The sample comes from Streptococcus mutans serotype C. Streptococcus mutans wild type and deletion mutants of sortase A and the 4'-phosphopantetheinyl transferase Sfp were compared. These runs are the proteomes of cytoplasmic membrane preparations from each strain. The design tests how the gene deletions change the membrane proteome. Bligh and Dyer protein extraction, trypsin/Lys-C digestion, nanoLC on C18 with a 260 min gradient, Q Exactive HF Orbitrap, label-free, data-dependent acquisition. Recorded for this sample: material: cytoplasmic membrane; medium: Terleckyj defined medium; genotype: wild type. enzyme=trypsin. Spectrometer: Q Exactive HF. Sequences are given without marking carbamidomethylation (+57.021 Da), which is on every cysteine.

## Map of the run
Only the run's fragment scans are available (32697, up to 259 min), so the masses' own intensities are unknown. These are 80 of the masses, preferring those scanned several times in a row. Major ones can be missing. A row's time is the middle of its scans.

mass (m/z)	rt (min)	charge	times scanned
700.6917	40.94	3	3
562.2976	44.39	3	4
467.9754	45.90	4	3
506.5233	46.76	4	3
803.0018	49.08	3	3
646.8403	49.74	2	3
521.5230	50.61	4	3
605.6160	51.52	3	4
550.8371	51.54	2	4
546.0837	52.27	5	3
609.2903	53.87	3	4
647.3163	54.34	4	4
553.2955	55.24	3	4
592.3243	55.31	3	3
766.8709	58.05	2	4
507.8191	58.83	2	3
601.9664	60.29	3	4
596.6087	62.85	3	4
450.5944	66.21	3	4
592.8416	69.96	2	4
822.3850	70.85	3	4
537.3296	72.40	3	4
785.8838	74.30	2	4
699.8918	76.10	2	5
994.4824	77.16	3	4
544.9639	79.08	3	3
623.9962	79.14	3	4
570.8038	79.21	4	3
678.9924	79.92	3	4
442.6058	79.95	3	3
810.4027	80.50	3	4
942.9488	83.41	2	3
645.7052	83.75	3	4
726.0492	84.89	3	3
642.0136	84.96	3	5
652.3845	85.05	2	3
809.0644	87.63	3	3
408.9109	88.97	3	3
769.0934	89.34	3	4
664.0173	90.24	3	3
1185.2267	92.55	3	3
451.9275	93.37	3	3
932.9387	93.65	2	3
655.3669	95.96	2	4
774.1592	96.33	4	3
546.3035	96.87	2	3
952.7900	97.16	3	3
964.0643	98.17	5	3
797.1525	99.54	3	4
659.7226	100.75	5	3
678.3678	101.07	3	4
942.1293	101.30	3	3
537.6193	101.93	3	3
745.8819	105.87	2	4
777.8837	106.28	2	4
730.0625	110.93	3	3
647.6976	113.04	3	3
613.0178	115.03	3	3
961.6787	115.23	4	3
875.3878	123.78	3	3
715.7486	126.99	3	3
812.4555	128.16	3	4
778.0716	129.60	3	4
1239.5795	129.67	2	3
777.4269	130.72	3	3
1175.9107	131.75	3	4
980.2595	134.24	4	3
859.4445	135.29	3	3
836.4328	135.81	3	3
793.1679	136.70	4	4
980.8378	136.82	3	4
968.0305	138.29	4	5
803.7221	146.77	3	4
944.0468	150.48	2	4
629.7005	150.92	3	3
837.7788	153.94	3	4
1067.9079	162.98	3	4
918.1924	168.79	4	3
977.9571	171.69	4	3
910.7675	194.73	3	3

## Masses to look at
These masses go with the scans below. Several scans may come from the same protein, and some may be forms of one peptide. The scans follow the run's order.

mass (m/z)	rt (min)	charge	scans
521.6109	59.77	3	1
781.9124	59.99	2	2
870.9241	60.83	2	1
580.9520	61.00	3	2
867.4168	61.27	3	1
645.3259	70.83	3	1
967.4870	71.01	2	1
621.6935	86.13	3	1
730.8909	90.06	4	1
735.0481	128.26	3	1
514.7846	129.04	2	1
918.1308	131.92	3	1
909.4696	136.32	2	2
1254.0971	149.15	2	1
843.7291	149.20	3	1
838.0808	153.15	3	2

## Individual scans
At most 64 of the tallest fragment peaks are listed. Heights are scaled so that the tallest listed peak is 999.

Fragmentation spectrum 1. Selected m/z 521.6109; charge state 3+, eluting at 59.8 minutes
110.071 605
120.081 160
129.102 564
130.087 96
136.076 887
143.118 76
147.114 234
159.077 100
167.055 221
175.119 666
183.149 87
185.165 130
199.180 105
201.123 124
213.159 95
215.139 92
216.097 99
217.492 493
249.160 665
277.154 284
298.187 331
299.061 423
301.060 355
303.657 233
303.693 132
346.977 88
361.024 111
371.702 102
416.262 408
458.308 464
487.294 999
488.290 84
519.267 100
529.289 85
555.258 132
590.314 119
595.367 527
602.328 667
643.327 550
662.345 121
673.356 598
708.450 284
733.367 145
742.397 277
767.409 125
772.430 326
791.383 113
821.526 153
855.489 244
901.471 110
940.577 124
Peak annotations:
136.076,imm(Y)
159.077,internal AS
175.119,y1
216.097,internal SQ
249.160,a2
277.154,b2
416.262,y4
487.294,y5
602.328,y6
662.345,b6
673.356,y7
772.430,y8
791.383,b7
901.471,y9
Peptide call: YIASQVEVADAGALR
Confidence: 0.99
Protein: Alanine--tRNA ligase (alaS, Q8CWY0)
Probable co-eluting peptide: RPFQNVLIHGLIR/3 at m/z 521.65, with y4 458.308, b4 529.289, y5 595.367, b5 643.327, y6 708.450, b6 742.397

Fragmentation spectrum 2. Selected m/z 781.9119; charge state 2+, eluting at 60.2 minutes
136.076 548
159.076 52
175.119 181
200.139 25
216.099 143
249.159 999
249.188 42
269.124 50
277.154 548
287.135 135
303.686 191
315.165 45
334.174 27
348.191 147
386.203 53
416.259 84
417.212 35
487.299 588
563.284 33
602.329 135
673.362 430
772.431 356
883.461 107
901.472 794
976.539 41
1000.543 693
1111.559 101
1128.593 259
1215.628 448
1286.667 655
Same neutral mass as scan 1, in a different charge state and at about the same time. Shared peaks include that scan's b2, y1, y4, y5, y6, y7, y8 and y9.
Peak annotations:
136.076,imm(Y)
159.076,internal AS
175.119,y1
216.099,internal SQ
249.159,a2
269.124,internal ASQ-H2O
277.154,b2
287.135,internal ASQ
315.165,internal SQV
348.191,b3
386.203,internal ASQV
416.259,y4
417.212,b4-H2O
487.299,y5
563.284,b5
602.329,y6
673.362,y7
772.431,y8
883.461,y9-H2O
901.472,y9
1000.543,y10
1128.593,y11
1215.628,y12
1286.667,y13
Peptide call: YIASQVEVADAGALR
Confidence: 0.99
Protein: Alanine--tRNA ligase (alaS, Q8CWY0)

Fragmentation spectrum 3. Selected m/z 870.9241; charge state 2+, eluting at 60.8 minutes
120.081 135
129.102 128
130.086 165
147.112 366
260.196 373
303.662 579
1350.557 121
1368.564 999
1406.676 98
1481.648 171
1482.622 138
Peak annotations:
120.081,imm(F)
129.102,y1-H2O
130.086,y1-NH3
147.112,y1
260.196,y2
1350.557,b11-H2O
1368.564,b11
1481.648,b12
Peptide call: EAFEAYRQEEDILK
Confidence: 0.60
Protein: Alanine--tRNA ligase (alaS, Q8CWY0), if the peptide is right

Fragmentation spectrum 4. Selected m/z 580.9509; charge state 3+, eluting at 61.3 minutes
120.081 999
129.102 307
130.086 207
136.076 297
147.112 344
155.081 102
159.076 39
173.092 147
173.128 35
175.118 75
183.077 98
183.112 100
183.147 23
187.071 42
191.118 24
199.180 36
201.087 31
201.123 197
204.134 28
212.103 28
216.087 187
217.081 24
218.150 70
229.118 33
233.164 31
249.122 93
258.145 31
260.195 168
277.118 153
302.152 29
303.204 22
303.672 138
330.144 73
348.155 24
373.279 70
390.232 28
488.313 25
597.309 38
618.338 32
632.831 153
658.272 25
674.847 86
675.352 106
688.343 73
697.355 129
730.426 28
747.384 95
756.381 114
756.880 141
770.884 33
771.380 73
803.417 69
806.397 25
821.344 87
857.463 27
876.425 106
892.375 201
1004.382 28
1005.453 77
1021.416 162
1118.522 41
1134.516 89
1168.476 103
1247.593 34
Peak annotations:
120.081,imm(F)
129.102,y1-H2O
130.086,y1-NH3
136.076,imm(Y)
147.112,y1
173.092,a2
183.077,b2-H2O
201.087,b2
201.123,internal DI-CO
229.118,internal DI
249.122,internal FE-CO
260.195,y2
277.118,internal FE
330.144,b3-H2O
348.155,b3
373.279,y3
488.313,y4
597.309,y9(2+)
632.831,y10(2+)
688.343,y11-H2O(2+)
697.355,y11(2+)
770.884,y12(2+)
806.397,y13(2+)
Peptide call: EAFEAYRQEEDILK
Confidence: 0.99
Protein: Alanine--tRNA ligase (alaS, Q8CWY0)

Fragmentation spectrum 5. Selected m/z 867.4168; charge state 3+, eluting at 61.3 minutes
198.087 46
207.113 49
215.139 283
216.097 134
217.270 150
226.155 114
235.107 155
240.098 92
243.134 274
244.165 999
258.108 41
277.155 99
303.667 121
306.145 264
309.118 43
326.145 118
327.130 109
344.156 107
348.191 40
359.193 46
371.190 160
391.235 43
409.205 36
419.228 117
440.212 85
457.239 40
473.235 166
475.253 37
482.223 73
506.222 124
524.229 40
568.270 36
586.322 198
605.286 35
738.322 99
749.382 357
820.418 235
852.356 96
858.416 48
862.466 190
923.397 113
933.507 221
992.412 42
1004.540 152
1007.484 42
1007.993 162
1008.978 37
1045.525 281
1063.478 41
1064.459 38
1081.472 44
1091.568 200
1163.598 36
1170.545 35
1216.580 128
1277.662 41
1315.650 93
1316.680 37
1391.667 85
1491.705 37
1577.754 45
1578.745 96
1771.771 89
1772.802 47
Peak annotations:
198.087,internal QS-H2O
215.139,a2
216.097,internal QS
226.155,y2-H2O
240.098,internal EQ-H2O
243.134,b2
244.165,y2
258.108,internal EQ
277.155,internal LY
326.145,internal QSQ-H2O
327.130,internal NDP
344.156,internal QSQ
348.191,internal ALY
359.193,y3
371.190,b3
419.228,internal AALY
440.212,b4-H2O
473.235,y4
506.222,internal YIND
524.229,internal PMAHS
568.270,b5-H2O
586.322,y5
749.382,y6
858.416,y16(2+)
862.466,y7
933.507,y8
1004.540,y9
1007.993,y19(2+)
1063.478,y20-NH3(2+)
1091.568,y10
1170.545,b22-NH3(2+)
1491.705,y14
1578.745,y15
Peptide call: LEQSQPMAHSVDN[Deamidated]ASAALYINDPK
Confidence: 0.30
Other possibilities: LEQSQPMAHSVDNASAALYINDPK with an M+1 precursor, 0.20
Protein: Protease HtpX homolog (htpX, Q93D93), if the peptide is right

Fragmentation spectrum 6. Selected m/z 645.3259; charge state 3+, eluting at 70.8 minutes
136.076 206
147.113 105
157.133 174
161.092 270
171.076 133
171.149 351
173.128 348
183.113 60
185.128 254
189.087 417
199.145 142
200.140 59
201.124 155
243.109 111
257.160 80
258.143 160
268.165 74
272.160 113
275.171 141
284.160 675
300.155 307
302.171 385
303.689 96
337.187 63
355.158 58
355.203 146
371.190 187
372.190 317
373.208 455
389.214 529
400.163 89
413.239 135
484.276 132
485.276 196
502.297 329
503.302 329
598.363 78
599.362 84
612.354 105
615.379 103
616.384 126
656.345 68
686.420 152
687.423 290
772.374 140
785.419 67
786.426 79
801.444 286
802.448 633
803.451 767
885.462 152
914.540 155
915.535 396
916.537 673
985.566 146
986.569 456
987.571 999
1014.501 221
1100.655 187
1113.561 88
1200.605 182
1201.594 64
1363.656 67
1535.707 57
Peak annotations:
136.076,imm(Y)
147.113,y1
171.149,a2
199.145,b2
268.165,b3-H2O
612.354,y6
772.374,y7
885.462,y8
1014.501,y9
1113.561,y10
1200.605,y11
1363.656,y12
1535.707,y14
Peptide call: VVSIGDYSVELCGGTHLK
Confidence: 0.90
Protein: Alanine--tRNA ligase (alaS, Q8CWY0)
Probable co-eluting peptide: TSIAIDAIINQK/2 at m/z 643.87, with b2 189.087, y2 275.171, b3 302.171, b4 373.208, y3 389.214, y4 502.297, y5 615.379, y6 686.420, y7 801.444, y9 985.566

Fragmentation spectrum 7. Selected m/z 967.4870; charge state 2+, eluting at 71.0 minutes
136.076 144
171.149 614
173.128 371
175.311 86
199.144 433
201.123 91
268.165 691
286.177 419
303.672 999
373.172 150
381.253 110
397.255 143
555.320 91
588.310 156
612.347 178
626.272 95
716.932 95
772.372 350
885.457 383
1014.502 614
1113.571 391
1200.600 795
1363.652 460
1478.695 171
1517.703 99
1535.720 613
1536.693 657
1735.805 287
Same neutral mass as scan 6, in a different charge state and at about the same time. Recurring here: that scan's y6, y7, y8, y9, y10, y11, y12 and y14.
Peak annotations:
136.076,imm(Y)
171.149,a2
173.128,internal SI-CO
199.144,b2
201.123,internal SI
268.165,b3-H2O
286.177,b3
373.172,internal SIGD
381.253,b4-H2O
397.255,y3
555.320,y5
612.347,y6
772.372,y7
885.457,y8
1014.502,y9
1113.571,y10
1200.600,y11
1363.652,y12
1478.695,y13
1517.703,y14-H2O
1535.720,y14
1735.805,y16
Peptide call: VVSIGDYSVELCGGTHLK
Confidence: 0.99
Protein: Alanine--tRNA ligase (alaS, Q8CWY0)

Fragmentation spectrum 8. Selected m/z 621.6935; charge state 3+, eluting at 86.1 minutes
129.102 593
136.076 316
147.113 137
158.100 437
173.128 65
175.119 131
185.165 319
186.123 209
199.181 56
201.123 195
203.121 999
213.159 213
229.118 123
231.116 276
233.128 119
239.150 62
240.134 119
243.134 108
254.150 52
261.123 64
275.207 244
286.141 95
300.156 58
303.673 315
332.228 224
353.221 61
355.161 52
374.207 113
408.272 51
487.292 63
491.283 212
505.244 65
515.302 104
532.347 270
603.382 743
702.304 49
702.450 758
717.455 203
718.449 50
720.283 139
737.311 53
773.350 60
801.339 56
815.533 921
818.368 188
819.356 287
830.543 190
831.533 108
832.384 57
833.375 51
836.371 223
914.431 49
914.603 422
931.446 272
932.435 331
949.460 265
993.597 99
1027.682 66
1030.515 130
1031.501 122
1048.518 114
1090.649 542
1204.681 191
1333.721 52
Peak annotations:
129.102,y1-H2O
136.076,imm(Y)
147.113,y1
173.128,internal SI-CO
185.165,internal VL-CO
186.123,internal GK
201.123,internal SI
213.159,internal VL
239.150,b2-H2O
240.134,b2-NH3
275.207,y2
332.228,y3
355.161,b3-NH3
408.272,y8(2+)
532.347,y5
603.382,y6
702.450,y7
720.283,b6-NH3
737.311,b6
815.533,y8
818.368,b7-H2O
819.356,b7-NH3
836.371,b7
914.603,y9
931.446,b8-H2O
932.435,b8-NH3
949.460,b8
1027.682,y10
1030.515,b9-H2O
1031.501,b9-NH3
1048.518,b9
Peptide call: QKDYSDVLVLVASIGKK
Confidence: 0.99
Protein: Alanine--tRNA ligase (alaS, Q8CWY0)
Probable co-eluting peptide: MVADLENPYLLITDKK/3 at m/z 621.67, with b2 231.116, y4 491.283, b7 773.350, y8 993.597, y9 1090.649

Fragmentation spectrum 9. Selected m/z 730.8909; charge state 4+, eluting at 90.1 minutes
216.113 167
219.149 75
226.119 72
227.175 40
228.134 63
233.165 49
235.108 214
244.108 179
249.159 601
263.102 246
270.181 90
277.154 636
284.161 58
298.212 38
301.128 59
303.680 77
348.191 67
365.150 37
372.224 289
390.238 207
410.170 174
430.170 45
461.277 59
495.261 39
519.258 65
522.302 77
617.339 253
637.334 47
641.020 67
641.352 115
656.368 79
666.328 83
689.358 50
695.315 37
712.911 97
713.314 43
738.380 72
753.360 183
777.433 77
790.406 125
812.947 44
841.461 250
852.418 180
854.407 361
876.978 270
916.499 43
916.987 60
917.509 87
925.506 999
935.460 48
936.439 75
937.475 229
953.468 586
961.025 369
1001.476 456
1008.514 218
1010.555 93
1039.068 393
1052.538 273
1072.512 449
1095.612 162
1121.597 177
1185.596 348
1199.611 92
Peak annotations:
216.113,a2
226.119,internal PAG
228.134,internal GVA
244.108,b2
270.181,internal IGV
301.128,b3
430.170,b4
617.339,y17(3+)
641.020,y18(3+)
641.352,y18(3+) isotope
656.368,y11(2+)
712.911,y12(2+)
777.433,y13(2+)
812.947,y14(2+)
841.461,y15(2+)
876.978,y16(2+)
916.499,y17-H2O(2+)
916.987,y17-NH3(2+)
925.506,y17(2+)
961.025,y18(2+)
1010.555,y19(2+)
1039.068,y20(2+)
1095.612,y21(2+)
Peptide call: GWGESTIIGVAPAGAEIHTRPFQLVTGR
Confidence: 0.99
Protein: S-(hydroxymethyl)glutathione dehydrogenase (IGS65_008260, A0AAX1K2B0)

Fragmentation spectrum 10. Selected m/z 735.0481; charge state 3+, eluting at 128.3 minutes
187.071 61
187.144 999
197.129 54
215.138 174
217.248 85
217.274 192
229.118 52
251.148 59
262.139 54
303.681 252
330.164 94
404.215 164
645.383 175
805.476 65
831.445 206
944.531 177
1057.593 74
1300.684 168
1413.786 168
Peak annotations:
187.071,internal DA
187.144,a2
197.129,b2-H2O
215.138,b2
229.118,internal ID
262.139,y2
330.164,b3
404.215,y4
645.383,y6
831.445,y8
944.531,y9
1300.684,y12
1413.786,y13
Peptide call: TIDAGSNMLDQLLADLKAADK
Confidence: 0.90
Protein: Alanine--tRNA ligase (alaS, Q8CWY0)

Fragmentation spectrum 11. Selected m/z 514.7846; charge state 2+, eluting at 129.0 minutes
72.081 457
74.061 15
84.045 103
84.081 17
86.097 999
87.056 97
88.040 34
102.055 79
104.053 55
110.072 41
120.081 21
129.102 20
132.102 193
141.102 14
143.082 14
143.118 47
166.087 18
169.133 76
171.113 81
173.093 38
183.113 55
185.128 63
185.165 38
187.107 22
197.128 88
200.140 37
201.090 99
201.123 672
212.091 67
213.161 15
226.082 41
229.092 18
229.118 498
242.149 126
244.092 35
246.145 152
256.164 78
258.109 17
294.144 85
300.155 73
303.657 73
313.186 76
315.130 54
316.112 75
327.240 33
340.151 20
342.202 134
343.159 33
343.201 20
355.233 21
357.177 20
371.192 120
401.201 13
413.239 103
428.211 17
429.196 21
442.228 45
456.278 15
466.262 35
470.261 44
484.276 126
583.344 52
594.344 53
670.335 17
Peak annotations:
72.081,imm(V)
84.045,imm(E-H2O)
86.097,imm(L/I)
87.056,imm(N)
88.040,a1
102.055,imm(E)
132.102,y1
143.082,internal AA
143.118,internal AV-CO
171.113,internal AV
185.128,internal IA
201.123,a2
226.082,internal EN-H2O
229.118,b2
242.149,internal AAV
244.092,internal EN
246.145,y2
256.164,internal IAA
300.155,internal VAE
313.186,internal AAVA
315.130,internal AEN
342.202,b3
355.233,internal IAAV
357.177,y3-H2O
371.192,internal AVAE
413.239,b4
428.211,y4-H2O
429.196,y4-NH3
456.278,a5
466.262,b5-H2O
484.276,b5
583.344,b6
670.335,y7-NH3
Peptide call: DLIAAVAENL
Confidence: 0.99
Protein: Alanine--tRNA ligase (alaS, Q8CWY0)

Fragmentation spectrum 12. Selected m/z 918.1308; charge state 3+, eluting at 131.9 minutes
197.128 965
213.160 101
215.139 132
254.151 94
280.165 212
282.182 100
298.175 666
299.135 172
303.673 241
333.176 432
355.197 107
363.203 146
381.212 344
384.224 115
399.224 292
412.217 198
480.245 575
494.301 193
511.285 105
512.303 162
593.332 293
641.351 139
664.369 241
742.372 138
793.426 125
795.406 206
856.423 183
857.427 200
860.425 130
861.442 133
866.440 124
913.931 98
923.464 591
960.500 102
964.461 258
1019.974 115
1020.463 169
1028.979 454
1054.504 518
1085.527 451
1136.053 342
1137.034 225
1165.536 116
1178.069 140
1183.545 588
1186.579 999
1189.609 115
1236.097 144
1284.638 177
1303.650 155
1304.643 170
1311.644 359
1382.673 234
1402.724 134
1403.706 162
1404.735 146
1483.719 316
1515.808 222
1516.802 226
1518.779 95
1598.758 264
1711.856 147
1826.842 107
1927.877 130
Peak annotations:
197.128,internal PV
215.139,internal TI
280.165,internal PVT-H2O
282.182,b3
298.175,internal PVT
333.176,y3
399.224,internal PVTT
480.245,y4
593.332,y5
641.351,internal PVTTIE
664.369,y6
742.372,y14(2+)
795.406,y7
856.423,y16(2+)
866.440,y8
913.931,y17(2+)
923.464,y9
964.461,y18(2+)
1019.974,y19-H2O(2+)
1020.463,y19-NH3(2+)
1028.979,y19(2+)
1054.504,y10
1085.527,y20(2+)
1136.053,y21(2+)
1165.536,y11-H2O
1178.069,y22-NH3(2+)
1183.545,y11
1186.579,y22(2+)
1236.097,y23(2+)
1284.638,y24(2+)
1303.650,b25(2+)
1311.644,y12
1382.673,y13
1483.719,y14
1598.758,y15
1711.856,y16
1826.842,y17
1927.877,y18
Peptide call: AIPVTTIETDLDTAKEMGAMALFGEK
Confidence: 0.99
Protein: Alanine--tRNA ligase (alaS, Q8CWY0)

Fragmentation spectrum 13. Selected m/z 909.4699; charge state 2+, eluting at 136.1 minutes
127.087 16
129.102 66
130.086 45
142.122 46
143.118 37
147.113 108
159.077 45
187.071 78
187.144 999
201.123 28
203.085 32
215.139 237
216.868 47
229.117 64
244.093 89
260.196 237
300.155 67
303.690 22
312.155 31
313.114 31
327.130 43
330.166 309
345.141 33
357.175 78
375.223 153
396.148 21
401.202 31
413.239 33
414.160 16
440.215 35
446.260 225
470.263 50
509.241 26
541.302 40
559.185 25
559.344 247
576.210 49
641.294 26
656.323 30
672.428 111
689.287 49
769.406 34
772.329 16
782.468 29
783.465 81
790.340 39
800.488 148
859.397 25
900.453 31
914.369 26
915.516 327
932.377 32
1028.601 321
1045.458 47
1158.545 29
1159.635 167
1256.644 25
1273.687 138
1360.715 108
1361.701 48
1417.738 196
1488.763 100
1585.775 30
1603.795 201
Against scan 10, this peptide measures about 385.20 Da lighter. Shared peaks include that scan's b2 and b3. Moved by the same mass: scan 10's y9 to 559.344 (y5 here), y13 to 1028.601 (y9 here).
Peak annotations:
129.102,y1-H2O
130.086,y1-NH3
147.113,y1
159.077,internal DA-CO
187.071,internal DA
187.144,a2
201.123,internal ID-CO
215.139,b2
229.117,internal ID
244.093,internal DQ
260.196,y2
300.155,internal IDA
312.155,b3-H2O
330.166,b3
357.175,internal LDQ
375.223,y3
401.202,b4
413.239,internal LLAD
440.215,b5-H2O
446.260,y4
470.263,internal LDQL
559.344,y5
641.294,b7-H2O
672.428,y6
772.329,b8-H2O
782.468,y7-H2O
783.465,y7-NH3
790.340,b8
800.488,y7
915.516,y8
1028.601,y9
1159.635,y10
1256.644,y11-NH3
1273.687,y11
1360.715,y12
1417.738,y13
1488.763,y14
1585.775,y15-H2O
1603.795,y15
Peptide call: TIDAGSNMLDQLLADLK
Confidence: 0.99
Protein: Alanine--tRNA ligase (alaS, Q8CWY0)

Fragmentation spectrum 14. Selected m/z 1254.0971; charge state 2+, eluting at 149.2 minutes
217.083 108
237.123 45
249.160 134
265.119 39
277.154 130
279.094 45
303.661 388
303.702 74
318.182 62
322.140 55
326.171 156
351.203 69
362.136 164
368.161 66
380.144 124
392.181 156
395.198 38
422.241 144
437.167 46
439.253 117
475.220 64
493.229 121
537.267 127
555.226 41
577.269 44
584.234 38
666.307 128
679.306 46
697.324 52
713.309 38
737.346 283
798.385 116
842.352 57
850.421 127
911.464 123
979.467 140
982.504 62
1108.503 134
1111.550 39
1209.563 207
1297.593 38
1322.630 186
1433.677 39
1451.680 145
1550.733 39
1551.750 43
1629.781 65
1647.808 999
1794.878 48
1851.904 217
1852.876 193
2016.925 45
Peak annotations:
217.083,internal DT
237.123,internal TY-CO
249.160,a2
265.119,internal TY
277.154,b2
322.140,internal TYG
326.171,internal PVE
351.203,y3
362.136,internal YDT-H2O
368.161,internal YGF
380.144,internal YDT
392.181,b3
422.241,y4
437.167,internal DTYG
439.253,internal PVEL
475.220,b4-H2O
493.229,b4
537.267,y5
666.307,y6
713.309,b6
737.346,y7
850.421,y8
979.467,y9
1108.503,y10
1209.563,y11
1322.630,y12
1433.677,y13-H2O
1451.680,y13
1550.733,y14
1551.750,y14 isotope
1629.781,y15-H2O
1647.808,y15
1794.878,y16
1851.904,y17
Peptide call: LYDTYGFPVELTEELAEDAGFK
Confidence: 0.99
Protein: Alanine--tRNA ligase (alaS, Q8CWY0)

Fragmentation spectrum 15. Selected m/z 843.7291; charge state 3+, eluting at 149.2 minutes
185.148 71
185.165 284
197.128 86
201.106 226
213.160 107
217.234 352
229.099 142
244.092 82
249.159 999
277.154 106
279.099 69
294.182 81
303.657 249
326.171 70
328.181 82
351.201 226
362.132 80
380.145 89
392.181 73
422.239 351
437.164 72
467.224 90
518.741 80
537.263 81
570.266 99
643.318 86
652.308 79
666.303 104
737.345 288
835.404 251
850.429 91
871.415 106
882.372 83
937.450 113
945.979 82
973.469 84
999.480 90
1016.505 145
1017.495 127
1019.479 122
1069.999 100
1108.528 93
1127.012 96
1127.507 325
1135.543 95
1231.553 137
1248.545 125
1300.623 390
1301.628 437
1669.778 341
Compared with scan 14, the neutral mass is about 21.99 Da heavier. Recurring here: that scan's b2, b3, y3, y4, y5, y6, y7 and y8. Shifted by that mass: scan 14's y11 to 1231.553, y15 to 1669.778.
Peak annotations:
197.128,internal PV
244.092,internal DAG
249.159,a2
277.154,b2
279.099,internal YD
294.182,y2
326.171,internal PVE
351.201,y3
362.132,internal YDT-H2O
380.145,internal YDT
392.181,b3
422.239,y4
437.164,internal DTYG
537.263,y5
666.303,y6
737.345,y7
835.404,y15(2+)
850.429,y8
937.450,y17(2+)
1127.012,y20(2+)
1231.553,y11
1669.778,y15
Peptide call: LYDTYGFPVELTEELAEDAGFK and a sodium ion in place of a proton (+21.982 Da), position not fixed by the fragments
Confidence: 0.90
Protein: Alanine--tRNA ligase (alaS, Q8CWY0)

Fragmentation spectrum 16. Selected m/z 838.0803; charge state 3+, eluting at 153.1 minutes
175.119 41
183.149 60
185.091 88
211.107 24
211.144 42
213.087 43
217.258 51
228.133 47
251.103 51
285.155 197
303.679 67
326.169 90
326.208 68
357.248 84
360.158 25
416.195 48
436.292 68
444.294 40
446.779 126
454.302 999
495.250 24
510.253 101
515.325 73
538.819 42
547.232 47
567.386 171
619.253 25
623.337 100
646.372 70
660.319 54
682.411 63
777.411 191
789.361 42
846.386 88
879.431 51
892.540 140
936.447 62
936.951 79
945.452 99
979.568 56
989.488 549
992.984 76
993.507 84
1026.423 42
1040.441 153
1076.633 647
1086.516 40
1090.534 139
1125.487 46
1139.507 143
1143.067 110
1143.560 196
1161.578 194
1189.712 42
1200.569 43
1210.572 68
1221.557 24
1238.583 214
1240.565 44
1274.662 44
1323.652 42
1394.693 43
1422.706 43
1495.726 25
Peak annotations: no assignments
Peptide call: unassigned
Part of the spectrum fits: GVQMMLDAVVDYLPSPLDIPPIK/3 at m/z 837.78, with b3 285.155, y3 357.248, b4 416.195, y4 454.302, y5 567.386, b6 660.319, y6 682.411, b8 846.386, b9 945.452, y10 1076.633, y11 1189.712

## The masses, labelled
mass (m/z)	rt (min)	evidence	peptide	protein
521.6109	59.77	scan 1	YIASQVEVADAGALR	alaS
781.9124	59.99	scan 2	YIASQVEVADAGALR	alaS
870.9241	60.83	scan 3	EAFEAYRQEEDILK (uncertain)	alaS, if the peptide is right
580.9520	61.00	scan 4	EAFEAYRQEEDILK	alaS
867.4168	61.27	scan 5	LEQSQPMAHSVDN[Deamidated]ASAALYINDPK (only a guess)	htpX, if the peptide is right
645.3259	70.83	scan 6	VVSIGDYSVELCGGTHLK	alaS
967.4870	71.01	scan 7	VVSIGDYSVELCGGTHLK	alaS
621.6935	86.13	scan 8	QKDYSDVLVLVASIGKK	alaS
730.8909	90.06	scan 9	GWGESTIIGVAPAGAEIHTRPFQLVTGR	S-(hydroxymethyl)glutathione dehydrogenase (A0AAX1K2B0)
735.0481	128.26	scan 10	TIDAGSNMLDQLLADLKAADK	alaS
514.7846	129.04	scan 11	DLIAAVAENL	alaS
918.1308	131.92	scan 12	AIPVTTIETDLDTAKEMGAMALFGEK	alaS
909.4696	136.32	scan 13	TIDAGSNMLDQLLADLK	alaS
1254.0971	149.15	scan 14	LYDTYGFPVELTEELAEDAGFK	alaS
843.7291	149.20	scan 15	LYDTYGFPVELTEELAEDAGFK, carrying a sodium ion in place of a proton (+21.982 Da) at an undetermined site	alaS
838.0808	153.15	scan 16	unlabelled	-

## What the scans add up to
- Scans 1, 2, 4, 6, 7, 8, 10, 11, 12, 13, 14 and 15: 9 peptides of Alanine--tRNA ligase (alaS, Q8CWY0). These scans cover residues 366-386, 397-418, 626-651, 658-675, 705-718, 777-791, 799-815 and 863-872 of its 872 residues. Scan 3 may belong here too.